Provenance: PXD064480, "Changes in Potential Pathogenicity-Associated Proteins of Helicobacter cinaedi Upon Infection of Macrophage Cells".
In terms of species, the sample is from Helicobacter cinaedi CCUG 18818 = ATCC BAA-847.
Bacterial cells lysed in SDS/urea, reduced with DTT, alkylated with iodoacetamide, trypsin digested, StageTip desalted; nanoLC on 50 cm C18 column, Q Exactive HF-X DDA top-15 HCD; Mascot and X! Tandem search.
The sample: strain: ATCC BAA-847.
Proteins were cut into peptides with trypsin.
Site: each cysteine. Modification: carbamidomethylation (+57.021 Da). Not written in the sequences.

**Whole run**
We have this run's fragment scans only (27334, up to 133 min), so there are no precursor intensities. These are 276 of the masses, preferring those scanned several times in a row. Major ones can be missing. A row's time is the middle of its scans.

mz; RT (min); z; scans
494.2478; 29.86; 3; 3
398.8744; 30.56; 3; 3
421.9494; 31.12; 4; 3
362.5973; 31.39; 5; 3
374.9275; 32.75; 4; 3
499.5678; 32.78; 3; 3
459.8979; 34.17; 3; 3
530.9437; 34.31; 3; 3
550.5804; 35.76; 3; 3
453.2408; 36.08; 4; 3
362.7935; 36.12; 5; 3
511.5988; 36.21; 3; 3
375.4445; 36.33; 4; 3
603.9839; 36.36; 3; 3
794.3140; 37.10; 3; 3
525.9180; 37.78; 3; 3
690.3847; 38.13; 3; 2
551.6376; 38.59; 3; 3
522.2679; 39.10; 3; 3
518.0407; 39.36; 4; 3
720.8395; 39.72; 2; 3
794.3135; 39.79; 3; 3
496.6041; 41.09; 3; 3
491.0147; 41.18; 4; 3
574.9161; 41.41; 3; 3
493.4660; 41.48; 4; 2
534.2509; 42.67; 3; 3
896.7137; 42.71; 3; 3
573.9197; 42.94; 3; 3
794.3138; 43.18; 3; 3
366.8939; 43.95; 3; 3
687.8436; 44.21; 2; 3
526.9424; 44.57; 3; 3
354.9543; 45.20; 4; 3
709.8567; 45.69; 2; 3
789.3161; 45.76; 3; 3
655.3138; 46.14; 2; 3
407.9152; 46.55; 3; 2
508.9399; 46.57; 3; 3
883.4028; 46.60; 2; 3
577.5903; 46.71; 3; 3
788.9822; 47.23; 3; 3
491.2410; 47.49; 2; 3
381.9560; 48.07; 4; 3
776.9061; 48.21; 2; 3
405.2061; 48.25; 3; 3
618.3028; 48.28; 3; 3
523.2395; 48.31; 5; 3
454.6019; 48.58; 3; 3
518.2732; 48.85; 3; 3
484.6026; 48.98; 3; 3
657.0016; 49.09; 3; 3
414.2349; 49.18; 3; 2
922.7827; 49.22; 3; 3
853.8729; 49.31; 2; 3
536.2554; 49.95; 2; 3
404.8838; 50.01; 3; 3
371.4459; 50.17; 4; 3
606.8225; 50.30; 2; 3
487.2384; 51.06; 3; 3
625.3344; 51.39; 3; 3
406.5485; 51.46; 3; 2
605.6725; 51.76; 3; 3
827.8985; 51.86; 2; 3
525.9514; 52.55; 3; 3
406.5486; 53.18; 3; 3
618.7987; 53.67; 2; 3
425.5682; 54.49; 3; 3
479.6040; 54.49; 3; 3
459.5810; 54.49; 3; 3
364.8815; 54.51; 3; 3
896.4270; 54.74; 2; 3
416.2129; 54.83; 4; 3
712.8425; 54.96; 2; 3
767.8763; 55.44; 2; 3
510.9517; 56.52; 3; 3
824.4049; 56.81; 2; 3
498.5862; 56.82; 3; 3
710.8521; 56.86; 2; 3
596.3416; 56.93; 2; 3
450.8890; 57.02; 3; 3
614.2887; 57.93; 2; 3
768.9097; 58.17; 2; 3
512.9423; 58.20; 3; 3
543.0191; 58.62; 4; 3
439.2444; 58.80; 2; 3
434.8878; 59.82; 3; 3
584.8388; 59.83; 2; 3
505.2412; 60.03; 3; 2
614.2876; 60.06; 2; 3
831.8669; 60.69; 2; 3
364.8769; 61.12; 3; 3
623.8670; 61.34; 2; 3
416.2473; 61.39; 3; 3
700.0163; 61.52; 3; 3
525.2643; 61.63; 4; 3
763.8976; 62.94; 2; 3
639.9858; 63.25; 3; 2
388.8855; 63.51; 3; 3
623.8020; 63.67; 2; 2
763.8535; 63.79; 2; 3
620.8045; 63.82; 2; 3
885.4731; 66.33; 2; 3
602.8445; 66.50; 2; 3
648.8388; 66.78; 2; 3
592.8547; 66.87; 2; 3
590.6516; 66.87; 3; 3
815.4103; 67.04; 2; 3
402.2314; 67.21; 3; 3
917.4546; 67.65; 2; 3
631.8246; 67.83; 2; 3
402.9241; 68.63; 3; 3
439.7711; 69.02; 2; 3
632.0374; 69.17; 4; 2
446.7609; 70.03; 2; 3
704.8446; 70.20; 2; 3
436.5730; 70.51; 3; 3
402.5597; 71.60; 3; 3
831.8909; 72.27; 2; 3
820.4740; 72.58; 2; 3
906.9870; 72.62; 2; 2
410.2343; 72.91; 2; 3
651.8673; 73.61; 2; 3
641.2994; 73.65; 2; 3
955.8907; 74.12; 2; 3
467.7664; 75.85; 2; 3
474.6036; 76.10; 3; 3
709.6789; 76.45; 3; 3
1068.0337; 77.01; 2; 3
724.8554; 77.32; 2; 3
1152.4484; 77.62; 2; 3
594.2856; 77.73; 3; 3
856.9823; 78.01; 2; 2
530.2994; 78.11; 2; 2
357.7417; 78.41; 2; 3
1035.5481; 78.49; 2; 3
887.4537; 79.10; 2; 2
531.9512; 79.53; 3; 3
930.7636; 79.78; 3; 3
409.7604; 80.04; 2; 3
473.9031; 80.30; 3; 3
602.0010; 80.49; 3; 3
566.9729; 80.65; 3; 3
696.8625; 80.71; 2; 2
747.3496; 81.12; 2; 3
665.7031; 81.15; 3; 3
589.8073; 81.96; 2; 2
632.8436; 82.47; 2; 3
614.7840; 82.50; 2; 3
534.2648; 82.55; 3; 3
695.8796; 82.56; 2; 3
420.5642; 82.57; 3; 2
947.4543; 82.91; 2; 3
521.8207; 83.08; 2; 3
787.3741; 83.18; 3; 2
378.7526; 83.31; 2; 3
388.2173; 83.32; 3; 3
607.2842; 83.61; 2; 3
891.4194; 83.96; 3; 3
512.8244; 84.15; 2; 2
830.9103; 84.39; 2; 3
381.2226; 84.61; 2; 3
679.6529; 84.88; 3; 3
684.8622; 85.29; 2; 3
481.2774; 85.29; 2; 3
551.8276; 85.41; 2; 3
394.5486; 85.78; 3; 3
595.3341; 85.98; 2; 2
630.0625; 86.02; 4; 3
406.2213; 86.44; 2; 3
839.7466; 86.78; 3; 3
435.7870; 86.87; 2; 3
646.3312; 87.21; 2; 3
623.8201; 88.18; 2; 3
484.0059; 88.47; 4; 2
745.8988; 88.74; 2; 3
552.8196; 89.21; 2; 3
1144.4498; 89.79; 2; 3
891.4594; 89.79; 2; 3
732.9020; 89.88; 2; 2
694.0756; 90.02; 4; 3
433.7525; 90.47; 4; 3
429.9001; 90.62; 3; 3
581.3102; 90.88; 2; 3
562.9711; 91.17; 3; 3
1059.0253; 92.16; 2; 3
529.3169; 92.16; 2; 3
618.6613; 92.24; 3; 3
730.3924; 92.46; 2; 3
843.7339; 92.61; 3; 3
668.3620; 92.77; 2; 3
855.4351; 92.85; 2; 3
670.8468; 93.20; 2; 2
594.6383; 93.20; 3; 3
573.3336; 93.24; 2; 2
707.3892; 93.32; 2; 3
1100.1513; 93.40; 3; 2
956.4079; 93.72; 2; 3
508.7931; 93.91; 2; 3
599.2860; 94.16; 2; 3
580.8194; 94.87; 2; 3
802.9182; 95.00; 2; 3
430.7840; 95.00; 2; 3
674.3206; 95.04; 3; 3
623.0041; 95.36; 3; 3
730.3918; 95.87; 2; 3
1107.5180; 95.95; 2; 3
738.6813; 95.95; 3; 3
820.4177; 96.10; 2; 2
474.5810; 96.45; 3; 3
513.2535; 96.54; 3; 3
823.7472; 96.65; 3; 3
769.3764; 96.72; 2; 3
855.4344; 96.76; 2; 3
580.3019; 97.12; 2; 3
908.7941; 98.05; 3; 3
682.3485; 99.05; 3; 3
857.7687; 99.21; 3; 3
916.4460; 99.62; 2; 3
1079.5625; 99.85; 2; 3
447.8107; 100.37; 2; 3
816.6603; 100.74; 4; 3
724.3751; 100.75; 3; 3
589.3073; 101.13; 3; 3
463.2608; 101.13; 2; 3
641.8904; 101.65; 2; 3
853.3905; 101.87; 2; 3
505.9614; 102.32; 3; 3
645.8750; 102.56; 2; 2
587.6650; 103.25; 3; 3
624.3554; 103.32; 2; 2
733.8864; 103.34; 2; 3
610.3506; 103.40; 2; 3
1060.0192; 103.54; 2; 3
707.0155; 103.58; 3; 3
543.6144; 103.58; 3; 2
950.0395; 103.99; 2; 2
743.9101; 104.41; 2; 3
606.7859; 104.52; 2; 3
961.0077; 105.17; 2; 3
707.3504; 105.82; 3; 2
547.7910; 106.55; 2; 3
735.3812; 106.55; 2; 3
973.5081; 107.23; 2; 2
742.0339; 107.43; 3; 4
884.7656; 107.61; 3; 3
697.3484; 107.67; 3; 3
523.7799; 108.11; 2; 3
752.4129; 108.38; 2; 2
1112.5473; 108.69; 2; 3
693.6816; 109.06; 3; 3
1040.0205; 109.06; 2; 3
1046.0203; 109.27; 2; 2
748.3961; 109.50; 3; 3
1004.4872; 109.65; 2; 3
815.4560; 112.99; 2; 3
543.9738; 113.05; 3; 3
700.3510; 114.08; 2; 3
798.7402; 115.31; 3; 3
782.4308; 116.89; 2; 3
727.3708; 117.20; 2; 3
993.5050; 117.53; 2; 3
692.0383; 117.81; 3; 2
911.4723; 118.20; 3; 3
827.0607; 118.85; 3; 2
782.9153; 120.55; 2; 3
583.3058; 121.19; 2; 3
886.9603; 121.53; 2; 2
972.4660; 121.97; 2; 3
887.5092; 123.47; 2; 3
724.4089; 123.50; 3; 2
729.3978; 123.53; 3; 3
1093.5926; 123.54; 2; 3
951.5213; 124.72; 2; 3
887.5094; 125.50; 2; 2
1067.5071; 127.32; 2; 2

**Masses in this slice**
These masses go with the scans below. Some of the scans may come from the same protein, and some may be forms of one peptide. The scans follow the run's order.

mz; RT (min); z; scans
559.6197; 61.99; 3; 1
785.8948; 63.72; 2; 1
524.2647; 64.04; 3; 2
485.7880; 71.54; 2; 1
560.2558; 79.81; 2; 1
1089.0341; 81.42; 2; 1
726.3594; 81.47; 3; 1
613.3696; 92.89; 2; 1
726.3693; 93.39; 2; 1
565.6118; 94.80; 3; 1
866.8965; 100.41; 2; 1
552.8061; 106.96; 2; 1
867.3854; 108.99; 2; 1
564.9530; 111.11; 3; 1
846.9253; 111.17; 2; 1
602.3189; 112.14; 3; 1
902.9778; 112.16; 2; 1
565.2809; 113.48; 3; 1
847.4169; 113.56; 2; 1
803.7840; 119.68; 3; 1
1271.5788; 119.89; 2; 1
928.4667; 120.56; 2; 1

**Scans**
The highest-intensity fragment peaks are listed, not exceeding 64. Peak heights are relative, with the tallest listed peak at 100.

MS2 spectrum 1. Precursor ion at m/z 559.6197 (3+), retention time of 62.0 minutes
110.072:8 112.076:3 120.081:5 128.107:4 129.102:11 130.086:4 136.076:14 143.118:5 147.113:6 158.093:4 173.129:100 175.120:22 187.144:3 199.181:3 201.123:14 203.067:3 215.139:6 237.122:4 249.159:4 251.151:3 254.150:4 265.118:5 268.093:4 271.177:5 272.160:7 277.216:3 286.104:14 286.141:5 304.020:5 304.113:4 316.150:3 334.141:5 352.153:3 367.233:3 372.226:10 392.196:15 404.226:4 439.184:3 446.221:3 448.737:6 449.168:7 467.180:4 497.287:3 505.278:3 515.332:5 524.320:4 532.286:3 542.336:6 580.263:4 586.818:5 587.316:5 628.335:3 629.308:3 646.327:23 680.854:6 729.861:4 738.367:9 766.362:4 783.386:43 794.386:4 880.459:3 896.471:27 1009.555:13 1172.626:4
Top candidate: SLDSTYLLHNQTQR selected as M+1
Assignment confidence: firm, 99%
Source protein: Sialidase domain-containing protein (HCBAA847_1114, A0AAI8QG71)
Fragment annotation: immonium H = 110.07, immonium Y = 136.08, y1-NH3 = 158.09, a2 = 173.13, y1 = 175.12, b2 = 201.12, internal-DS = 203.07, internal-TY-CO = 237.12, internal-LH = 251.15, internal-TY = 265.12, internal-DST-H2O = 286.10, internal-DST = 304.11, b3 = 316.15, internal-STY-H2O = 334.14, internal-STY = 352.15, y6²⁺ = 392.20, y3 = 404.23, y7²⁺ = 448.74, internal-DSTY = 467.18, y8²⁺ = 505.28, y4 = 532.29, y9²⁺ = 586.82, y9²⁺+i = 587.32, y10-H2O²⁺ = 628.34, y5 = 646.33, y11²⁺ = 680.85, y12²⁺ = 738.37, y6-NH3 = 766.36, y6 = 783.39, y7 = 896.47, y8 = 1009.56, y9 = 1172.63

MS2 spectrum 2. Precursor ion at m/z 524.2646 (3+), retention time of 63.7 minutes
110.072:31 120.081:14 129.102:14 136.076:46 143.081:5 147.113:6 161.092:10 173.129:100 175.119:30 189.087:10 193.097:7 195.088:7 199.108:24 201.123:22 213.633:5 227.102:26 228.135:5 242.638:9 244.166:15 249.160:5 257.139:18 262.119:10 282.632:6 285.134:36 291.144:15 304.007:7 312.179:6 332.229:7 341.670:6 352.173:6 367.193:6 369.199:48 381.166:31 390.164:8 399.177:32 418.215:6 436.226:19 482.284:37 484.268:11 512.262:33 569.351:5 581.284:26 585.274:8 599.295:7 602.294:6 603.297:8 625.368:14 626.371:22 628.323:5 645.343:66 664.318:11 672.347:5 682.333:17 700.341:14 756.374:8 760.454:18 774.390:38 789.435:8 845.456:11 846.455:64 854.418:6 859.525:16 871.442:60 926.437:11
Top candidate: HFNISTPEYLGHR
Assignment confidence: firm, 99%
Source protein: Chemotaxis phosphatase CheX-like domain-containing protein (HCBAA847_1806, A0AAI8QGU3)
Fragment annotation: immonium H = 110.07, immonium F = 120.08, immonium Y = 136.08, internal-ST-CO = 161.09, internal-IS-CO = 173.13, y1 = 175.12, internal-ST = 189.09, internal-GH = 195.09, internal-TP = 199.11, internal-IS = 201.12, internal-PE = 227.10, internal-NI = 228.14, a2 = 257.14, internal-FN = 262.12, b2 = 285.13, b5-H2O²⁺ = 291.14, y2 = 312.18, b6-H2O²⁺ = 341.67, y3-NH3 = 352.17, y3 = 369.20, b3-H2O = 381.17, internal-PEY = 390.16, b3 = 399.18, y7²⁺ = 436.23, y4 = 482.28, a4 = 484.27, b4 = 512.26, b5-H2O = 581.28, b5 = 599.30, y5-NH3 = 628.32, y5 = 645.34, a6 = 672.35, b6-H2O = 682.33, b6 = 700.34, y6-H2O = 756.37, y6 = 774.39, y7-NH3 = 854.42, y7 = 871.44, b8 = 926.44

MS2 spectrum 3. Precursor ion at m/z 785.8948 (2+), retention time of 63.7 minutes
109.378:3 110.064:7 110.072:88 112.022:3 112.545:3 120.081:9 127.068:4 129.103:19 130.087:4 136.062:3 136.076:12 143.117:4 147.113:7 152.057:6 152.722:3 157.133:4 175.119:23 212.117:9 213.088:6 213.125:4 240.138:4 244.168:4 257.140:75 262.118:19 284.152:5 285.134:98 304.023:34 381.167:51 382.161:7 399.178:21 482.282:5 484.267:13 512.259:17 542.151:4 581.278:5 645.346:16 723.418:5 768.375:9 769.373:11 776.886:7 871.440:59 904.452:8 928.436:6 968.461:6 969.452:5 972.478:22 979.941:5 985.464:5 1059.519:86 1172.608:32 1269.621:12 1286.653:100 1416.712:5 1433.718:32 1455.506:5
Same neutral mass as scan 2, in a different charge state and at about the same time. Shared peaks include that scan's b2, b3, b4, y1, y4, y5 and y7.
Top candidate: HFNISTPEYLGHR
Assignment confidence: firm, 99%
Source protein: Chemotaxis phosphatase CheX-like domain-containing protein (HCBAA847_1806, A0AAI8QGU3)
Fragment annotation: immonium H = 110.07, immonium F = 120.08, immonium Y = 136.08, y1 = 175.12, a2 = 257.14, internal-FN = 262.12, b2 = 285.13, b3-H2O = 381.17, b3 = 399.18, y4 = 482.28, a4 = 484.27, b4 = 512.26, b5-H2O = 581.28, y5 = 645.35, precursor-H2O²⁺ = 776.89, y7 = 871.44, y8 = 972.48, y9 = 1059.52, y10 = 1172.61, y11-NH3 = 1269.62, y11 = 1286.65, y12 = 1433.72

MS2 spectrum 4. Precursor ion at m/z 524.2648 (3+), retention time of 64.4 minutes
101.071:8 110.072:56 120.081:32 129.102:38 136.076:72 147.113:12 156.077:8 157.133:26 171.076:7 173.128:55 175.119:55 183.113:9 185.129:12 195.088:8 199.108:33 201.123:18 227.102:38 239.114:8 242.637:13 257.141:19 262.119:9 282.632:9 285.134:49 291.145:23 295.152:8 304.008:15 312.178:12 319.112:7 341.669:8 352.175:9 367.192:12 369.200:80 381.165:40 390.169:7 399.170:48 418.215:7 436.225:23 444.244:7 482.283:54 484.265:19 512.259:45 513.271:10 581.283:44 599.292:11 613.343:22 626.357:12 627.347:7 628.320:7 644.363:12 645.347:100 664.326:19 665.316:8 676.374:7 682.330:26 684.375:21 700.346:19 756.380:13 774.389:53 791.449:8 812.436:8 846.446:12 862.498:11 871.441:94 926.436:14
The same precursor as scan 2. The peaks in common include scan 2's y1, y2, y3, y4, y5, y6, y7 and y7²⁺.
Top candidate: HFNISTPEYLGHR
Assignment confidence: firm, 99%
Source protein: Chemotaxis phosphatase CheX-like domain-containing protein (HCBAA847_1806, A0AAI8QGU3)
Fragment annotation: immonium H = 110.07, immonium F = 120.08, immonium Y = 136.08, internal-IS-CO = 173.13, y1 = 175.12, internal-IS-H2O = 183.11, internal-GH = 195.09, internal-TP = 199.11, internal-IS = 201.12, internal-PE = 227.10, a2 = 257.14, internal-FN = 262.12, b2 = 285.13, b5-H2O²⁺ = 291.15, y2-NH3 = 295.15, y2 = 312.18, b6-H2O²⁺ = 341.67, y3-NH3 = 352.18, y3 = 369.20, b3-H2O = 381.17, y7²⁺ = 436.23, y4 = 482.28, a4 = 484.27, b4 = 512.26, b5-H2O = 581.28, b5 = 599.29, y5-NH3 = 628.32, y5 = 645.35, b6-H2O = 682.33, b6 = 700.35, y6-H2O = 756.38, y6 = 774.39, y7 = 871.44, b8 = 926.44

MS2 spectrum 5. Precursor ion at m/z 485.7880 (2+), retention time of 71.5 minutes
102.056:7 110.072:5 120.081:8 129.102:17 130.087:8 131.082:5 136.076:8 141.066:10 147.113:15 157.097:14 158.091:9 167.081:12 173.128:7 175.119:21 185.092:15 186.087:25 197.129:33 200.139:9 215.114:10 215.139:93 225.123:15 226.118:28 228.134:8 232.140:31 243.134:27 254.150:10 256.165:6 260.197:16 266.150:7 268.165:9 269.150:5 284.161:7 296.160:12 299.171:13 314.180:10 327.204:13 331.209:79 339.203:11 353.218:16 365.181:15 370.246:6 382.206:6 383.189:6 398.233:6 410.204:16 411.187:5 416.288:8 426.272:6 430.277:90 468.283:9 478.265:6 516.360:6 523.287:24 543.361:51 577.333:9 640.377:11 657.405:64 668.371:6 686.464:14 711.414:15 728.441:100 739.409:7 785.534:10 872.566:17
Top candidate: ELANLVVGR
Assignment confidence: firm, 99%
Source protein: Chemotaxis phosphatase CheX-like domain-containing protein (HCBAA847_1806, A0AAI8QGU3)
Fragment annotation: a1 = 102.06, internal-VG-CO = 129.10, internal-VG = 157.10, y1-NH3 = 158.09, y1 = 175.12, internal-AN = 186.09, internal-NL-CO = 200.14, y2-NH3 = 215.11, a2 = 215.14, b2-H2O = 225.12, internal-NL = 228.13, y2 = 232.14, b2 = 243.13, internal-VVG = 256.17, b3-H2O = 296.16, internal-LAN = 299.17, y3-NH3 = 314.18, internal-NLV = 327.20, y3 = 331.21, b4-H2O = 410.20, b4-NH3 = 411.19, internal-NLVV = 426.27, y4 = 430.28, b5-H2O = 523.29, y5 = 543.36, y6 = 657.41, y7-NH3 = 711.41, y7 = 728.44

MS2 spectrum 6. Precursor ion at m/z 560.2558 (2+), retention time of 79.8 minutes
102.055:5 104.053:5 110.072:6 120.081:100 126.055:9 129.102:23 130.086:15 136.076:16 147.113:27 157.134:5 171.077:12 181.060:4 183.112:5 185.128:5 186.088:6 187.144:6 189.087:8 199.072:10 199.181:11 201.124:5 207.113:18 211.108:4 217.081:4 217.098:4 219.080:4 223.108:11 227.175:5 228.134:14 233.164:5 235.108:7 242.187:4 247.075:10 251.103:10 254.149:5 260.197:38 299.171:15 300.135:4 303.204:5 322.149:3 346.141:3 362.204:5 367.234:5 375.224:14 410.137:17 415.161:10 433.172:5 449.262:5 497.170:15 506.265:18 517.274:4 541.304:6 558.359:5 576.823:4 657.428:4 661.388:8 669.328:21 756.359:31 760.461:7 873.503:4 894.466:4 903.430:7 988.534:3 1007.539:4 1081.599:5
Top candidate: ESFSYMDIK
Assignment confidence: firm, 99%
Source protein: DHHA1 domain protein (HCBAA847_1699, A0AAI8MP92)
Fragment annotation: a1 = 102.06, immonium M = 104.05, immonium F = 120.08, y1-H2O = 129.10, y1-NH3 = 130.09, immonium Y = 136.08, y1 = 147.11, a2 = 189.09, b2-H2O = 199.07, internal-SF-CO = 207.11, b2 = 217.08, internal-SF-H2O = 217.10, internal-MD-CO = 219.08, internal-SY-CO = 223.11, internal-SF = 235.11, y2-H2O = 242.19, internal-MD = 247.08, internal-SY = 251.10, y2 = 260.20, b3-H2O = 346.14, y3 = 375.22, internal-YMD = 410.14, b4-H2O = 433.17, internal-SYMD = 497.17, y4 = 506.27, y5 = 669.33, y6 = 756.36, y7 = 903.43
Probably co-isolated: INALIAPSHVSVISGAK, charge 3, m/z 559.66; its peaks: b2 = 228.13, b3 = 299.17, y4 = 362.20, y7 = 661.39, y8 = 760.46, y11 = 1081.60

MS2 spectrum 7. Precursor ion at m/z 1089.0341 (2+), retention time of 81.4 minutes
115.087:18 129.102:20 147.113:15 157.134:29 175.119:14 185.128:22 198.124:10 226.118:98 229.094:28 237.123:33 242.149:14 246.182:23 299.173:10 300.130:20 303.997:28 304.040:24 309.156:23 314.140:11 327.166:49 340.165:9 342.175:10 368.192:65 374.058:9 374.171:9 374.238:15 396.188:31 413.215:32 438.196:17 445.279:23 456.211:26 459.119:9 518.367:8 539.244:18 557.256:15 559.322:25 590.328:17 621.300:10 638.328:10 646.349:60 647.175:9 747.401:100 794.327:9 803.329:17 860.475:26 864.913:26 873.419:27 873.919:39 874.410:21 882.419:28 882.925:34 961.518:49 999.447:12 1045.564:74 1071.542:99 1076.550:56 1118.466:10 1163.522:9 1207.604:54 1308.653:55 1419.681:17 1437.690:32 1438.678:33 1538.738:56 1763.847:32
Top candidate: ALGGNPQTETMDTITSNAQVK selected as M+1
Assignment confidence: firm, 99%
Source protein: DHHA1 domain protein (HCBAA847_1699, A0AAI8MP92)
Fragment annotation: y1-H2O = 129.10, y1 = 147.11, a2 = 157.13, b2 = 185.13, internal-PQ-CO = 198.12, internal-PQ = 226.12, internal-GGN = 229.09, b3 = 242.15, y2 = 246.18, b4 = 299.17, internal-PQT-H2O = 309.16, internal-PQT = 327.17, internal-NPQ = 340.17, internal-LGGN = 342.18, y3 = 374.24, b5-NH3 = 396.19, b5 = 413.22, y4 = 445.28, internal-PQTE = 456.21, internal-PQTET = 557.26, y5 = 559.32, b7-NH3 = 621.30, b7 = 638.33, y6 = 646.35, y7 = 747.40, y8 = 860.48, y16-H2O²⁺ = 873.42, y16-NH3²⁺ = 873.92, y16²⁺ = 882.42, y16²⁺+i = 882.93, y9 = 961.52, y10 = 1076.55, y11 = 1207.60, y12 = 1308.65, y13-H2O = 1419.68, y13 = 1437.69, y14 = 1538.74, y16 = 1763.85

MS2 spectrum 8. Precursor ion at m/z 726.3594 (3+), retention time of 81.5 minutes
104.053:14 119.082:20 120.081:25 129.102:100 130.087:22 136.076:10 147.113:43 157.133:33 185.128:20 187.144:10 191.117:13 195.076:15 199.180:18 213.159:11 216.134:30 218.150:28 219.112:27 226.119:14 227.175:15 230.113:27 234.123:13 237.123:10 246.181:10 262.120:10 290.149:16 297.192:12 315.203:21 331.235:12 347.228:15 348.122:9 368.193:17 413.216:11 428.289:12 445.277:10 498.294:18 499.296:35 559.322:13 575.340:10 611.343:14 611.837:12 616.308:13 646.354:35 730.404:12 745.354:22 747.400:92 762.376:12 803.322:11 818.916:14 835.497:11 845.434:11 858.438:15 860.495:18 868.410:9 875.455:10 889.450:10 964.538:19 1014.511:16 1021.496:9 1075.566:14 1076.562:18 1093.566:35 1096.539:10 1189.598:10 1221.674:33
Top candidate: ALGGNPQTETMDTITSNAQVK selected as M+1
Assignment confidence: firm, 99%
Source protein: DHHA1 domain protein (HCBAA847_1699, A0AAI8MP92)
Fragment annotation: immonium M = 104.05, y1-H2O = 129.10, y1-NH3 = 130.09, y1 = 147.11, a2 = 157.13, b2 = 185.13, y2 = 246.18, internal-TMD = 348.12, b5 = 413.22, y4 = 445.28, y5 = 559.32, y6 = 646.35, y7 = 747.40, y8 = 860.50, b9 = 868.41, y10 = 1076.56, y11-H2O = 1189.60

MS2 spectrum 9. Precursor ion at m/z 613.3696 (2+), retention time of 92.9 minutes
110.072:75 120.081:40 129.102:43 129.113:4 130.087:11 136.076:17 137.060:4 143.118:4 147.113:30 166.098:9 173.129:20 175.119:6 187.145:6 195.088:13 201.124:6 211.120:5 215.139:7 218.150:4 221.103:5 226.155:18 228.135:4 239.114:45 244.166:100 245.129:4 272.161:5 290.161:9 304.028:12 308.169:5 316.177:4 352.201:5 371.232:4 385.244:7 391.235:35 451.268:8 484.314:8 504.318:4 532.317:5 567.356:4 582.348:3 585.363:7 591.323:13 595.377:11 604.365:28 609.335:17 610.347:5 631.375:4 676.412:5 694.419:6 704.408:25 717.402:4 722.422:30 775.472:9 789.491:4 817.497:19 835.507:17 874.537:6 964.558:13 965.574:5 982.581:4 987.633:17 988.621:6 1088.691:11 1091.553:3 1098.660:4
Top candidate: HTLVSALIFPK
Assignment confidence: firm, 99%
Source protein: Sialidase domain-containing protein (HCBAA847_1114, A0AAI8QG71)
Fragment annotation: immonium H = 110.07, immonium F = 120.08, y1-H2O = 129.10, y1-NH3 = 130.09, y1 = 147.11, internal-TL-CO = 187.15, a2 = 211.12, internal-TL = 215.14, b2-H2O = 221.10, y2-H2O = 226.16, b2 = 239.11, y2 = 244.17, internal-FP = 245.13, internal-SAL = 272.16, b3 = 352.20, internal-LVSA = 371.23, internal-SALI = 385.24, y3 = 391.24, b4 = 451.27, y4 = 504.32, b6-H2O = 591.32, precursor-H2O²⁺ = 604.37, b6 = 609.34, b7-H2O = 704.41, b7 = 722.42, y7 = 775.47, b8-H2O = 817.50, b8 = 835.51, y8 = 874.54, b9-H2O = 964.56, b9 = 982.58, y9 = 987.63

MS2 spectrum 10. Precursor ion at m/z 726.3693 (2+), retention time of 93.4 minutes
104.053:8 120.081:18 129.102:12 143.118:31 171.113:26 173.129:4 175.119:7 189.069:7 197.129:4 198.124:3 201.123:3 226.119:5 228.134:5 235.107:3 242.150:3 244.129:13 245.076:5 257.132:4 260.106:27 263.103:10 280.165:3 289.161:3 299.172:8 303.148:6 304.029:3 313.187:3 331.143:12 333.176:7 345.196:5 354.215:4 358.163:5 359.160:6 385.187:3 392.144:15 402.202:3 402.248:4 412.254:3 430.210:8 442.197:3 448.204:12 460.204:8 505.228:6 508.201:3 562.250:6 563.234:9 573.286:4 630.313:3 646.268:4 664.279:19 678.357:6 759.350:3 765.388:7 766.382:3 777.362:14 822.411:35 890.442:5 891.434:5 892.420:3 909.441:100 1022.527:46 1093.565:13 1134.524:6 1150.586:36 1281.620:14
Top candidate: VAMGAISGSFELNR
Assignment confidence: firm, 99%
Source protein: DHHA1 domain protein (HCBAA847_1699, A0AAI8MP92)
Fragment annotation: immonium M = 104.05, immonium F = 120.08, a2 = 143.12, b2 = 171.11, internal-IS-CO = 173.13, y1 = 175.12, internal-MG = 189.07, internal-IS = 201.12, internal-LN = 228.13, internal-SF = 235.11, internal-GAI = 242.15, internal-AMG = 260.11, y2 = 289.16, internal-AMGA = 331.14, y3 = 402.25, b5 = 430.21, y5 = 678.36, y6 = 765.39, y7 = 822.41, y8-H2O = 891.43, y8-NH3 = 892.42, y8 = 909.44, y9 = 1022.53, y10 = 1093.57, y11 = 1150.59, y12 = 1281.62

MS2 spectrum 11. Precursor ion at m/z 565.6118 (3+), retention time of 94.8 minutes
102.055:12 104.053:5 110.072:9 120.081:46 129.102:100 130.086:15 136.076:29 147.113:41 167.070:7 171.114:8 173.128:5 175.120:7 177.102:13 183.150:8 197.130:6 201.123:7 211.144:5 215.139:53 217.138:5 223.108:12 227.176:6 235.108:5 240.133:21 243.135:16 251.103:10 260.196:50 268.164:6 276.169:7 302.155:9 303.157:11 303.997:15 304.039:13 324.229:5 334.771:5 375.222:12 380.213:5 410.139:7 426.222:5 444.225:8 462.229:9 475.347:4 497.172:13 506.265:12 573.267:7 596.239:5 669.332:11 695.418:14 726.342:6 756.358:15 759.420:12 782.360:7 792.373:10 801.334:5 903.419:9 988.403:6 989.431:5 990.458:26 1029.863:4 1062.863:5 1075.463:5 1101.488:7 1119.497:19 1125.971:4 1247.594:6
Top candidate: IEGFKESFSYMDIK selected as M+1
Assignment confidence: firm, 99%
Source protein: DHHA1 domain protein (HCBAA847_1699, A0AAI8MP92)
Fragment annotation: immonium E = 102.06, immonium M = 104.05, immonium F = 120.08, y1-H2O = 129.10, y1-NH3 = 130.09, immonium Y = 136.08, y1 = 147.11, a2 = 215.14, internal-SY-CO = 223.11, internal-SF = 235.11, b2 = 243.14, internal-SY = 251.10, y2 = 260.20, internal-FK = 276.17, y3 = 375.22, internal-YMD = 410.14, internal-SYMD = 497.17, y4 = 506.27, y5 = 669.33, y12²⁺ = 726.34, y6 = 756.36, y13-NH3²⁺ = 782.36, y7 = 903.42, y8 = 990.46, y9-H2O = 1101.49, y9 = 1119.50, y10 = 1247.59

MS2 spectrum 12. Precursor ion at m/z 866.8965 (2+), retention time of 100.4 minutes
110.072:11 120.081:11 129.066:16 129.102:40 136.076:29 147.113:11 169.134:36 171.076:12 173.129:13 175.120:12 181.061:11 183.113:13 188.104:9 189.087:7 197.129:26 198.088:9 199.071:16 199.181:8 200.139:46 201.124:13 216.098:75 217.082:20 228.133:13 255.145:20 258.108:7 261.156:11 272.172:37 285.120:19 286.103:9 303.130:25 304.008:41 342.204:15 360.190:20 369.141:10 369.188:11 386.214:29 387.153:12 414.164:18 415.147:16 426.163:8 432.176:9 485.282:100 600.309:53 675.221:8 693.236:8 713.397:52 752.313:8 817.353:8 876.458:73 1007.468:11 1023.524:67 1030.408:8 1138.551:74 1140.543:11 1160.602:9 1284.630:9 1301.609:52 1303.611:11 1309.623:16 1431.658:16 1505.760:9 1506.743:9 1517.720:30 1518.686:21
Top candidate: TNSEYDFYLDVNPR
Assignment confidence: firm, 99%
Source protein: DHHA1 domain protein (HCBAA847_1699, A0AAI8MP92)
Fragment annotation: immonium F = 120.08, immonium Y = 136.08, y1 = 175.12, a2 = 188.10, internal-SE-CO = 189.09, b2-H2O = 198.09, b2-NH3 = 199.07, b2 = 216.10, internal-SE = 217.08, y2-NH3 = 255.15, y2 = 272.17, b3-H2O = 285.12, b3-NH3 = 286.10, b3 = 303.13, y3-NH3 = 369.19, y3 = 386.21, b4-H2O = 414.16, b4-NH3 = 415.15, internal-YDF = 426.16, b4 = 432.18, y4 = 485.28, y5 = 600.31, b6-NH3 = 693.24, y6 = 713.40, y7 = 876.46, y8 = 1023.52, y9 = 1138.55, y10 = 1301.61

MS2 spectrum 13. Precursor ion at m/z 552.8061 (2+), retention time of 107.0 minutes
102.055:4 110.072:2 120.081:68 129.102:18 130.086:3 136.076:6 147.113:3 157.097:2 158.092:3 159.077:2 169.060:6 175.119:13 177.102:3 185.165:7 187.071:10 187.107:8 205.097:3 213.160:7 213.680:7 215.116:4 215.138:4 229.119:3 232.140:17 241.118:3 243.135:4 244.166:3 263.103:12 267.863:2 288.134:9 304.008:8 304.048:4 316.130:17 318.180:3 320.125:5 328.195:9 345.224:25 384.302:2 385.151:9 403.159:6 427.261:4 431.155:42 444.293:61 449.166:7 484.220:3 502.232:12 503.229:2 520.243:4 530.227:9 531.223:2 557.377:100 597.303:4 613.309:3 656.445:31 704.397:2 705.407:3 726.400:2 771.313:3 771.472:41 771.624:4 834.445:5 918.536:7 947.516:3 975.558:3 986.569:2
Top candidate: EGFDVIVLGR
Assignment confidence: firm, 99%
Source protein: Exodeoxyribonuclease 7 large subunit (xseA, A0AAI8MMK3)
Fragment annotation: a1 = 102.06, immonium F = 120.08, y1-NH3 = 158.09, a2 = 159.08, b2-H2O = 169.06, y1 = 175.12, internal-GF-CO = 177.10, internal-VI-CO = 185.17, b2 = 187.07, internal-GF = 205.10, internal-VI = 213.16, y2-NH3 = 215.12, y2 = 232.14, internal-FD = 263.10, b3-H2O = 316.13, internal-GFD = 320.13, y3-NH3 = 328.20, y3 = 345.22, y4-NH3 = 427.26, b4-H2O = 431.16, y4 = 444.29, b4 = 449.17, b5-H2O = 530.23, y5 = 557.38, y6 = 656.45, y7 = 771.47, y8 = 918.54, y9 = 975.56

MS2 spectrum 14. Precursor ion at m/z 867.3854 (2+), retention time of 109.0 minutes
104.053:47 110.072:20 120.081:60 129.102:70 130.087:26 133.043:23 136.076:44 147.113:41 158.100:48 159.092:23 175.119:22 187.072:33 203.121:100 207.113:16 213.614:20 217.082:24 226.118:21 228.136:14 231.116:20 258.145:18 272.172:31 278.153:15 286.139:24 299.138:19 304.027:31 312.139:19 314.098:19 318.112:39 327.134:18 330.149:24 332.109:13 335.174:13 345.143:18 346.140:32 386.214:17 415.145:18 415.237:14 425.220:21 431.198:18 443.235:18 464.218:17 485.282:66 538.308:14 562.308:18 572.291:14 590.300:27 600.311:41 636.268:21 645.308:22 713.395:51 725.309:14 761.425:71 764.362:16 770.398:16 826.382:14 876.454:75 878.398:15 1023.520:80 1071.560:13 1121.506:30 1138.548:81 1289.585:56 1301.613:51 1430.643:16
Relative to scan 12, this peptide measures about 0.98 Da heavier. Shared peaks include that scan's y3, y4, y5, y6, y7, y8, y9 and y10. Shifted by that mass: that scan's b2 to 217.08.
Top candidate: TN[+0.9840]SEYDFYLDVNPR
Assignment confidence: firm, 98%
Source protein: DHHA1 domain protein (HCBAA847_1699, A0AAI8MP92)
Fragment annotation: immonium F = 120.08, immonium Y = 136.08, y1 = 175.12, b2 = 217.08, y2 = 272.17, internal-N[+0.9840]SE-H2O = 314.10, internal-N[+0.9840]SE = 332.11, y3 = 386.21, b4-H2O = 415.15, y4 = 485.28, y5 = 600.31, y6 = 713.40, y7 = 876.45, y8 = 1023.52, y9-NH3 = 1121.51, y9 = 1138.55, y10 = 1301.61, y11 = 1430.64

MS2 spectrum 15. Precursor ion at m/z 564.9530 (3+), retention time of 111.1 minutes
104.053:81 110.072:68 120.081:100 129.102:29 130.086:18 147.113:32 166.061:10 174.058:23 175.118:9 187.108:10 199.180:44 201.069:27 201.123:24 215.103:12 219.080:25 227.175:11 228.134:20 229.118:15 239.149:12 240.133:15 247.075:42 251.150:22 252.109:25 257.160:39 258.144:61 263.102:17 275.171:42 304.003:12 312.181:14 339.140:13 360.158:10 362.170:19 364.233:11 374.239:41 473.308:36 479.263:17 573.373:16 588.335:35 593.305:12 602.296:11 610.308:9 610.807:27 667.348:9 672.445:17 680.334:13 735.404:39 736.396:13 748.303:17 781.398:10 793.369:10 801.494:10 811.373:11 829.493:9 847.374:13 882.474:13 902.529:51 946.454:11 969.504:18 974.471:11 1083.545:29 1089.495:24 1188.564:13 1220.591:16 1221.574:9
Top candidate: MDIIHNSFFDVVQK
Assignment confidence: firm, 99%
Source protein: Chemotaxis phosphatase CheX-like domain-containing protein (HCBAA847_1806, A0AAI8QGU3)
Fragment annotation: immonium M = 104.05, immonium H = 110.07, immonium F = 120.08, y1-H2O = 129.10, y1-NH3 = 130.09, y1 = 147.11, internal-DV-CO = 187.11, internal-II-CO = 199.18, internal-DI-CO = 201.12, internal-DV = 215.10, a2 = 219.08, internal-II = 227.18, internal-VQ = 228.13, internal-DI = 229.12, b2 = 247.08, internal-IH = 251.15, internal-HN = 252.11, y2-H2O = 257.16, y2-NH3 = 258.14, internal-FD = 263.10, y2 = 275.17, internal-HNS = 339.14, b3 = 360.16, internal-FDV = 362.17, internal-IIH = 364.23, y3 = 374.24, y4 = 473.31, internal-DIIH = 479.26, y5 = 588.34, y10-NH3²⁺ = 602.30, b5 = 610.31, y10²⁺ = 610.81, y11²⁺ = 667.35, y6 = 735.40, y13²⁺ = 781.40, b7-H2O = 793.37, b7 = 811.37, y7 = 882.47, y8 = 969.50, y9 = 1083.55

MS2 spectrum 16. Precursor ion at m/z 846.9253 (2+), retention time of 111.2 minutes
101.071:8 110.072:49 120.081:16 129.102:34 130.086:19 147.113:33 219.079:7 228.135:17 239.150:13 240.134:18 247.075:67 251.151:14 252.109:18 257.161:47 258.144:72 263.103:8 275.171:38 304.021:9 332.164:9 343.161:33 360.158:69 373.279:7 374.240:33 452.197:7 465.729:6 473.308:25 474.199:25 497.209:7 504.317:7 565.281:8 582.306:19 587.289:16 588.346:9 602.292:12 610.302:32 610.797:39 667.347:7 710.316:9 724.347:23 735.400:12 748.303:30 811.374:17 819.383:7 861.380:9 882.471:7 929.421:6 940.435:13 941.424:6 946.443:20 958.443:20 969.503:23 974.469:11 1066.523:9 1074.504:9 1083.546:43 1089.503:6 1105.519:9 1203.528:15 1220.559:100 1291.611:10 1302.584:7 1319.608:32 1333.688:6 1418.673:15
The same neutral mass as scan 15, in a different charge state and at about the same time. The peaks in common include that scan's y2, y3, y4, y6, y7, y8, y9 and y11²⁺.
Top candidate: MDIIHNSFFDVVQK
Assignment confidence: firm, 99%
Source protein: Chemotaxis phosphatase CheX-like domain-containing protein (HCBAA847_1806, A0AAI8QGU3)
Fragment annotation: immonium Q = 101.07, immonium H = 110.07, immonium F = 120.08, y1-H2O = 129.10, y1-NH3 = 130.09, y1 = 147.11, a2 = 219.08, internal-VQ = 228.14, b2 = 247.08, internal-IH = 251.15, internal-HN = 252.11, y2-H2O = 257.16, y2-NH3 = 258.14, internal-FD = 263.10, y2 = 275.17, a3 = 332.16, b3 = 360.16, y3 = 374.24, y4 = 473.31, a5 = 582.31, y10-NH3²⁺ = 602.29, b5 = 610.30, y11²⁺ = 667.35, b6 = 724.35, y6 = 735.40, b7 = 811.37, y7 = 882.47, b8-H2O = 940.44, b8-NH3 = 941.42, b8 = 958.44, y8 = 969.50, y9-NH3 = 1066.52, y9 = 1083.55, b9 = 1105.52, a11 = 1291.61, b11-NH3 = 1302.58, b11 = 1319.61, y11 = 1333.69, b12 = 1418.67

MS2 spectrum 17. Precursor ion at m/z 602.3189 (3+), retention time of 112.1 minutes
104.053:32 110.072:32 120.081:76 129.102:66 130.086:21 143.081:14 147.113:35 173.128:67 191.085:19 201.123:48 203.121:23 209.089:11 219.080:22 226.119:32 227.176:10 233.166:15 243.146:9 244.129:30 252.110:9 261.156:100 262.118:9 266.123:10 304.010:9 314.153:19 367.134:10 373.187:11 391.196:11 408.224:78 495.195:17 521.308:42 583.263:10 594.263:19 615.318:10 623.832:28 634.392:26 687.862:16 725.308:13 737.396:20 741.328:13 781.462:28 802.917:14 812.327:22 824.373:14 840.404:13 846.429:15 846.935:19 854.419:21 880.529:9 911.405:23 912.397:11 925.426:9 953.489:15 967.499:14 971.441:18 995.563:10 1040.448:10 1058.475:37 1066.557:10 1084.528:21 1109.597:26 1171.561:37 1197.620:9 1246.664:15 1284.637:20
Top candidate: ISMVGAHNDVFLLFNK
Assignment confidence: firm, 99%
Source protein: Chemotaxis phosphatase CheX-like domain-containing protein (HCBAA847_1806, A0AAI8QGU3)
Fragment annotation: immonium M = 104.05, immonium H = 110.07, immonium F = 120.08, y1-H2O = 129.10, y1-NH3 = 130.09, y1 = 147.11, a2 = 173.13, internal-SM-CO = 191.09, b2 = 201.12, internal-SM = 219.08, internal-LL = 227.18, y2-H2O = 243.15, y2-NH3 = 244.13, internal-HN = 252.11, y2 = 261.16, internal-FN = 262.12, internal-GAH = 266.12, b3-H2O = 314.15, internal-HND = 367.13, y3-NH3 = 391.20, y3 = 408.22, y4 = 521.31, y10-NH3²⁺ = 615.32, y10²⁺ = 623.83, y5 = 634.39, y12²⁺ = 687.86, y13²⁺ = 737.40, y6 = 781.46, y14²⁺ = 802.92, y15²⁺ = 846.43, y15²⁺+i = 846.94, y7 = 880.53, b9 = 925.43, y8 = 995.56, y9 = 1109.60, b11 = 1171.56, y10 = 1246.66, b12 = 1284.64

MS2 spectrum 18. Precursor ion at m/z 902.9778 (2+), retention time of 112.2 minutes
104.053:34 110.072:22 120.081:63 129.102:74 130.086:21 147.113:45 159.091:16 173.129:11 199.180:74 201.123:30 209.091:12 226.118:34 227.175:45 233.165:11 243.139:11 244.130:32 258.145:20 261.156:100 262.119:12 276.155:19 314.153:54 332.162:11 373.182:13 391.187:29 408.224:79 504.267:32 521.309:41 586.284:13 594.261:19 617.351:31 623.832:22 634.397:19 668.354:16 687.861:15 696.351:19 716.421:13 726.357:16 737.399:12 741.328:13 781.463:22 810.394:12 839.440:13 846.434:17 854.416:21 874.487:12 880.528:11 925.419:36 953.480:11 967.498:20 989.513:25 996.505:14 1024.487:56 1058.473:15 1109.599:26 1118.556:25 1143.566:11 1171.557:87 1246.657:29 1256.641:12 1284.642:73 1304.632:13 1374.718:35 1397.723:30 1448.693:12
The same neutral mass as scan 17, at another charge and at about the same time. Shared peaks include scan 17's y6, y7, y9, y10, y10²⁺, y12²⁺, y13²⁺ and y15²⁺.
Top candidate: ISMVGAHNDVFLLFNK
Assignment confidence: firm, 99%
Source protein: Chemotaxis phosphatase CheX-like domain-containing protein (HCBAA847_1806, A0AAI8QGU3)
Fragment annotation: immonium M = 104.05, immonium H = 110.07, immonium F = 120.08, y1-H2O = 129.10, y1-NH3 = 130.09, y1 = 147.11, a2 = 173.13, b2 = 201.12, y2-NH3 = 244.13, y2 = 261.16, internal-FN = 262.12, b3-H2O = 314.15, b3 = 332.16, y3 = 408.22, y4 = 521.31, b11²⁺ = 586.28, y10²⁺ = 623.83, y5 = 634.40, a7 = 668.35, y12²⁺ = 687.86, b7 = 696.35, y13²⁺ = 737.40, y6 = 781.46, b8 = 810.39, y15²⁺ = 846.43, y7 = 880.53, b9 = 925.42, b10 = 1024.49, y9 = 1109.60, a11 = 1143.57, b11 = 1171.56, y10 = 1246.66, a12 = 1256.64, b12 = 1284.64, y12 = 1374.72, b13 = 1397.72
Probably co-isolated: LLEGSWEDSAVILDEK, charge 2, m/z 902.46; its peaks: b2 = 227.18, y2 = 276.16, y4 = 504.27, y5 = 617.35, y6 = 716.42, y8 = 874.49, y9 = 989.51, y10 = 1118.56, y11 = 1304.63, y13 = 1448.69

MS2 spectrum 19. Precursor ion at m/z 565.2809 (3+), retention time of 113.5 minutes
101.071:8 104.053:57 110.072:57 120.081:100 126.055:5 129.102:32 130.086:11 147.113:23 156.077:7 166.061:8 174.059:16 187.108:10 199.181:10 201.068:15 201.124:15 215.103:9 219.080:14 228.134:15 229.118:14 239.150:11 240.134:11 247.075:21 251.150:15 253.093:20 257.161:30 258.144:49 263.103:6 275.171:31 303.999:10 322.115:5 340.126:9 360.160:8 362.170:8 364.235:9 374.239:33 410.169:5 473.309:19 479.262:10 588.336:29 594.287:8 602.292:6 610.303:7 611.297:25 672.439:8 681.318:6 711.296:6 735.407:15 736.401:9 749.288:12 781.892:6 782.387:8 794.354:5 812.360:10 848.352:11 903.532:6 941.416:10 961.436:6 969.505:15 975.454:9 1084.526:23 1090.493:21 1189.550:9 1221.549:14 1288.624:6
Relative to scan 15, this peptide measures about 0.98 Da heavier. Recurring here: scan 15's b5, y1, y2, y3, y4, y5, y6 and y8. Moved by the same mass, divided by the ion's charge: that scan's b7 to 812.36, y9 to 1084.53, y10²⁺ to 611.30, y13²⁺ to 781.89.
Top candidate: MDIIHN[+0.9840]SFFDVVQK
Assignment confidence: firm, 99%
Source protein: Chemotaxis phosphatase CheX-like domain-containing protein (HCBAA847_1806, A0AAI8QGU3)
Fragment annotation: immonium Q = 101.07, immonium M = 104.05, immonium H = 110.07, immonium F = 120.08, y1-H2O = 129.10, y1-NH3 = 130.09, y1 = 147.11, internal-DV-CO = 187.11, internal-DI-CO = 201.12, internal-DV = 215.10, a2 = 219.08, internal-VQ = 228.13, internal-DI = 229.12, b2 = 247.08, internal-IH = 251.15, internal-HN[+0.9840] = 253.09, y2-H2O = 257.16, y2-NH3 = 258.14, internal-FD = 263.10, y2 = 275.17, internal-HN[+0.9840]S-H2O = 322.12, internal-HN[+0.9840]S = 340.13, b3 = 360.16, internal-FDV = 362.17, internal-IIH = 364.24, y3 = 374.24, internal-FFD = 410.17, y4 = 473.31, internal-DIIH = 479.26, y5 = 588.34, y10-H2O²⁺ = 602.29, b5 = 610.30, y10²⁺ = 611.30, y6 = 735.41, y13²⁺ = 781.89, y13²⁺+i = 782.39, b7-H2O = 794.35, b7 = 812.36, b8-H2O = 941.42, y8 = 969.51, y9 = 1084.53

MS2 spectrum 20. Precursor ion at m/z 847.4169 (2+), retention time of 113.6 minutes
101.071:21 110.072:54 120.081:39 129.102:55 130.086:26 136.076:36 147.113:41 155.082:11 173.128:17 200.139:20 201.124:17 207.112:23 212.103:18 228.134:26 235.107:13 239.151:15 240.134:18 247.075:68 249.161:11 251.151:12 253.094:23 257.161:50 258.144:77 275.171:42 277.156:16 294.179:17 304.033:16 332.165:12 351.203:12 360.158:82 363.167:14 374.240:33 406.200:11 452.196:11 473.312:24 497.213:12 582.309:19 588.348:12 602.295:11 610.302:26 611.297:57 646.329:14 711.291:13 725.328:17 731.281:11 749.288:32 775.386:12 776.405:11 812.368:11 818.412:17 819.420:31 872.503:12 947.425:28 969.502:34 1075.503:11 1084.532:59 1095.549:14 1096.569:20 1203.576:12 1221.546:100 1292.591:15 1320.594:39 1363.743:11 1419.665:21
The same neutral mass as scan 19, at another charge and at about the same time. The peaks in common include that scan's b7, y1, y2, y3, y4, y8, y9 and y10²⁺.
Top candidate: MDIIHN[+0.9840]SFFDVVQK
Assignment confidence: firm, 99%
Source protein: Chemotaxis phosphatase CheX-like domain-containing protein (HCBAA847_1806, A0AAI8QGU3)
Fragment annotation: immonium Q = 101.07, immonium H = 110.07, immonium F = 120.08, y1-H2O = 129.10, y1-NH3 = 130.09, y1 = 147.11, internal-VQ-CO = 200.14, internal-SF-CO = 207.11, internal-VQ = 228.13, internal-SF = 235.11, b2 = 247.08, internal-IH = 251.15, internal-HN[+0.9840] = 253.09, y2-H2O = 257.16, y2-NH3 = 258.14, y2 = 275.17, a3 = 332.17, b3 = 360.16, y3 = 374.24, y4 = 473.31, a5 = 582.31, y10-H2O²⁺ = 602.30, b5 = 610.30, y10²⁺ = 611.30, b6 = 725.33, b7 = 812.37, y8 = 969.50, y9 = 1084.53, y10-H2O = 1203.58, a11 = 1292.59, b11 = 1320.59, b12 = 1419.67

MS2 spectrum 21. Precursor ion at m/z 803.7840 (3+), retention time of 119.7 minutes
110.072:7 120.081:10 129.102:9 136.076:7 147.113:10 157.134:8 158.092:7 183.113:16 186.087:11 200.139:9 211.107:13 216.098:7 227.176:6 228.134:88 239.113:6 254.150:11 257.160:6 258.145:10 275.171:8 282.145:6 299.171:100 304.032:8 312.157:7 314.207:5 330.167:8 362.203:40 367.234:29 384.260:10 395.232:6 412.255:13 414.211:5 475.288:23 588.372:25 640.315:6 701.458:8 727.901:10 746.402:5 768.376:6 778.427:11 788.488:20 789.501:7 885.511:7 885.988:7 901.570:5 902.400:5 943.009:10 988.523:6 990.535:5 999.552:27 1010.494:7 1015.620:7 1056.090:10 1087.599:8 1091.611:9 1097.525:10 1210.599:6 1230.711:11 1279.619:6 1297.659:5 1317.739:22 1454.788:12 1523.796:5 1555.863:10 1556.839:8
Top candidate: INAILDTITHSSQNLSILLSQK
Assignment confidence: firm, 99%
Source protein: DHHA1 domain protein (HCBAA847_1699, A0AAI8MP92)
Fragment annotation: immonium H = 110.07, y1-H2O = 129.10, y1 = 147.11, internal-NA-CO = 158.09, internal-NA = 186.09, a2 = 200.14, b2-NH3 = 211.11, internal-SQ = 216.10, internal-IL = 227.18, b2 = 228.13, internal-TH = 239.11, y2-H2O = 257.16, y2-NH3 = 258.15, y2 = 275.17, b3-NH3 = 282.15, b3 = 299.17, internal-LDT-H2O = 312.16, internal-LSI = 314.21, internal-LDT = 330.17, y3 = 362.20, a4 = 384.26, b4-NH3 = 395.23, b4 = 412.26, y4 = 475.29, y5 = 588.37, y6 = 701.46, y13²⁺ = 727.90, y14²⁺ = 778.43, y7 = 788.49, y8 = 901.57, y17²⁺ = 943.01, y18-H2O²⁺ = 990.54, y18²⁺ = 999.55, y9 = 1015.62, y19²⁺ = 1056.09, y20²⁺ = 1091.61, y11 = 1230.71, y12 = 1317.74, y13 = 1454.79

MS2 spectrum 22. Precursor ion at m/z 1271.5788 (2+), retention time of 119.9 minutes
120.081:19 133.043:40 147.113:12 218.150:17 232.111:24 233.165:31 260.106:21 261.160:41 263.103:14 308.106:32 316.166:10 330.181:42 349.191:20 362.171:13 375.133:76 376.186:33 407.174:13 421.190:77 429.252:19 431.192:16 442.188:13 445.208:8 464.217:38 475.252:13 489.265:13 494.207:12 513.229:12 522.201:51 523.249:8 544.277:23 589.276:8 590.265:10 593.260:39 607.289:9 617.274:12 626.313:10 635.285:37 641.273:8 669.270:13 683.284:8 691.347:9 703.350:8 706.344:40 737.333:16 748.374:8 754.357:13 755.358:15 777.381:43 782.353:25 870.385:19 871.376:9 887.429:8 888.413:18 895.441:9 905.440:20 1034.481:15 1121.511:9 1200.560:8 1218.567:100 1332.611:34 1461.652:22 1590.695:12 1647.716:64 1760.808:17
Top candidate: IFCVDFLGEENPSEQALEDMAK
Assignment confidence: firm, 99%
Source protein: Chemotaxis phosphatase CheX-like domain-containing protein (HCBAA847_1806, A0AAI8QGU3)
Fragment annotation: immonium F = 120.08, immonium C(cam) = 133.04, y1 = 147.11, y2 = 218.15, internal-CV-CO = 232.11, a2 = 233.17, internal-CV = 260.11, b2 = 261.16, internal-DF = 263.10, internal-FC = 308.11, y3 = 349.19, internal-VDF = 362.17, internal-CVD = 375.13, internal-DFL = 376.19, internal-FCV = 407.17, b3 = 421.19, y4 = 464.22, internal-VDFL = 475.25, internal-PSEQA = 513.23, internal-FCVD = 522.20, y5 = 593.26, a5 = 607.29, b5-H2O = 617.27, internal-PSEQAL = 626.31, b5 = 635.29, y6 = 706.34, a6 = 754.36, y7 = 777.38, b6 = 782.35, y8-H2O = 887.43, y8-NH3 = 888.41, b7 = 895.44, y8 = 905.44, y9 = 1034.48, y10 = 1121.51, y11-H2O = 1200.56, y11 = 1218.57, y12 = 1332.61, y13 = 1461.65, y14 = 1590.70, y15 = 1647.72, y16 = 1760.81

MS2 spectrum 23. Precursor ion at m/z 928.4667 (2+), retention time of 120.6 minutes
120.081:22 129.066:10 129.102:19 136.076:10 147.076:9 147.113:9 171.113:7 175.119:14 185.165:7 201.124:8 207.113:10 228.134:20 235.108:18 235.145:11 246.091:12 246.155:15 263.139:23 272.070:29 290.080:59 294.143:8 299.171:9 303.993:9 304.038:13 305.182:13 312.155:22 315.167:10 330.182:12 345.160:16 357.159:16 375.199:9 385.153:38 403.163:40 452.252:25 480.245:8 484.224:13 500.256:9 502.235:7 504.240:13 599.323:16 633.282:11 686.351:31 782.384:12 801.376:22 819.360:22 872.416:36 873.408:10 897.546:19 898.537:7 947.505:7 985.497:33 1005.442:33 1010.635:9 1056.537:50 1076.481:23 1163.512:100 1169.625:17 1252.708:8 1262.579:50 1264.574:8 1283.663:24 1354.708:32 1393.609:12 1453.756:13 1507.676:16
Top candidate: ECIVANLALADSFFGTK
Assignment confidence: firm, 99%
Source protein: Exodeoxyribonuclease 7 large subunit (xseA, A0AAI8MMK3)
Fragment annotation: immonium F = 120.08, y1-H2O = 129.10, y1 = 147.11, internal-VA = 171.11, internal-NL = 228.13, b2-H2O = 272.07, b2 = 290.08, internal-ANL = 299.17, y3 = 305.18, b3-H2O = 385.15, b3 = 403.16, y4 = 452.25, b4-H2O = 484.22, b4 = 502.24, y5 = 599.32, y6 = 686.35, b7-H2O = 782.38, y7 = 801.38, y8 = 872.42, y9 = 985.50, y10 = 1056.54, y11 = 1169.63, y12 = 1283.66, y13 = 1354.71, y14 = 1453.76
Probably co-isolated: FSINMVSAWWEEEAR, charge 2, m/z 927.93; its peaks: y1 = 175.12, b2 = 235.11, y2 = 246.16, y3 = 375.20, y4 = 504.24, y5 = 633.28, y6 = 819.36, y7 = 1005.44, y8 = 1076.48, y9 = 1163.51, y10 = 1262.58

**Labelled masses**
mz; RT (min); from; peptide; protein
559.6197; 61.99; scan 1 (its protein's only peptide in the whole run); SLDSTYLLHNQTQR selected as M+1; Sialidase domain-containing protein (A0AAI8QG71) (rests on one peptide)
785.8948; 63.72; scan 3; HFNISTPEYLGHR; Chemotaxis phosphatase CheX-like domain-containing protein (A0AAI8QGU3)
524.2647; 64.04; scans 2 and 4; HFNISTPEYLGHR; Chemotaxis phosphatase CheX-like domain-containing protein (A0AAI8QGU3)
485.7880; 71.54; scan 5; ELANLVVGR; Chemotaxis phosphatase CheX-like domain-containing protein (A0AAI8QGU3)
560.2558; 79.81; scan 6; ESFSYMDIK; DHHA1 domain protein (A0AAI8MP92)
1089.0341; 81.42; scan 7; ALGGNPQTETMDTITSNAQVK selected as M+1; DHHA1 domain protein (A0AAI8MP92)
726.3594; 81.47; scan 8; ALGGNPQTETMDTITSNAQVK selected as M+1; DHHA1 domain protein (A0AAI8MP92)
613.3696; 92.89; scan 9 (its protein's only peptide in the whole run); HTLVSALIFPK; Sialidase domain-containing protein (A0AAI8QG71) (rests on one peptide)
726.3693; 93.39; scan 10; VAMGAISGSFELNR; DHHA1 domain protein (A0AAI8MP92)
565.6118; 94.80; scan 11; IEGFKESFSYMDIK selected as M+1; DHHA1 domain protein (A0AAI8MP92)
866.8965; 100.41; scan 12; TNSEYDFYLDVNPR; DHHA1 domain protein (A0AAI8MP92)
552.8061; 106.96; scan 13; EGFDVIVLGR; xseA
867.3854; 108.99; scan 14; TN[+0.9840]SEYDFYLDVNPR; DHHA1 domain protein (A0AAI8MP92)
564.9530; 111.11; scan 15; MDIIHNSFFDVVQK; Chemotaxis phosphatase CheX-like domain-containing protein (A0AAI8QGU3)
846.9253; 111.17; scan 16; MDIIHNSFFDVVQK; Chemotaxis phosphatase CheX-like domain-containing protein (A0AAI8QGU3)
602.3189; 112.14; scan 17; ISMVGAHNDVFLLFNK; Chemotaxis phosphatase CheX-like domain-containing protein (A0AAI8QGU3)
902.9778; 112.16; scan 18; ISMVGAHNDVFLLFNK; Chemotaxis phosphatase CheX-like domain-containing protein (A0AAI8QGU3)
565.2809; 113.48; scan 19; MDIIHN[+0.9840]SFFDVVQK; Chemotaxis phosphatase CheX-like domain-containing protein (A0AAI8QGU3)
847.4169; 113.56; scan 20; MDIIHN[+0.9840]SFFDVVQK; Chemotaxis phosphatase CheX-like domain-containing protein (A0AAI8QGU3)
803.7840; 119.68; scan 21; INAILDTITHSSQNLSILLSQK; DHHA1 domain protein (A0AAI8MP92)
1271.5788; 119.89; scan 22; IFCVDFLGEENPSEQALEDMAK; Chemotaxis phosphatase CheX-like domain-containing protein (A0AAI8QGU3)
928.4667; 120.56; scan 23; ECIVANLALADSFFGTK; xseA

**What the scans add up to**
- Scans 1 and 9: 2 peptides of Sialidase domain-containing protein (HCBAA847_1114, A0AAI8QG71). These scans cover residues 36-46 and 322-335 of its 425 residues.
- Scans 2, 3, 4, 5, 15, 16, 17, 18, 19, 20 and 22: 5 peptides of Chemotaxis phosphatase CheX-like domain-containing protein (HCBAA847_1806, A0AAI8QGU3). These scans cover residues 1-14, 35-50, 55-85 and 96-108 of its 134 residues.
- Scans 6, 7, 8, 10, 11, 12, 14 and 21: 6 peptides of DHHA1 domain protein (HCBAA847_1699, A0AAI8MP92). These scans cover residues 42-63, 188-201, 243-263, 300-313 and 347-360 of its 374 residues.
- Scans 13 and 23: 2 peptides of Exodeoxyribonuclease 7 large subunit (xseA, A0AAI8MMK3). These scans cover residues 177-203 of its 417 residues.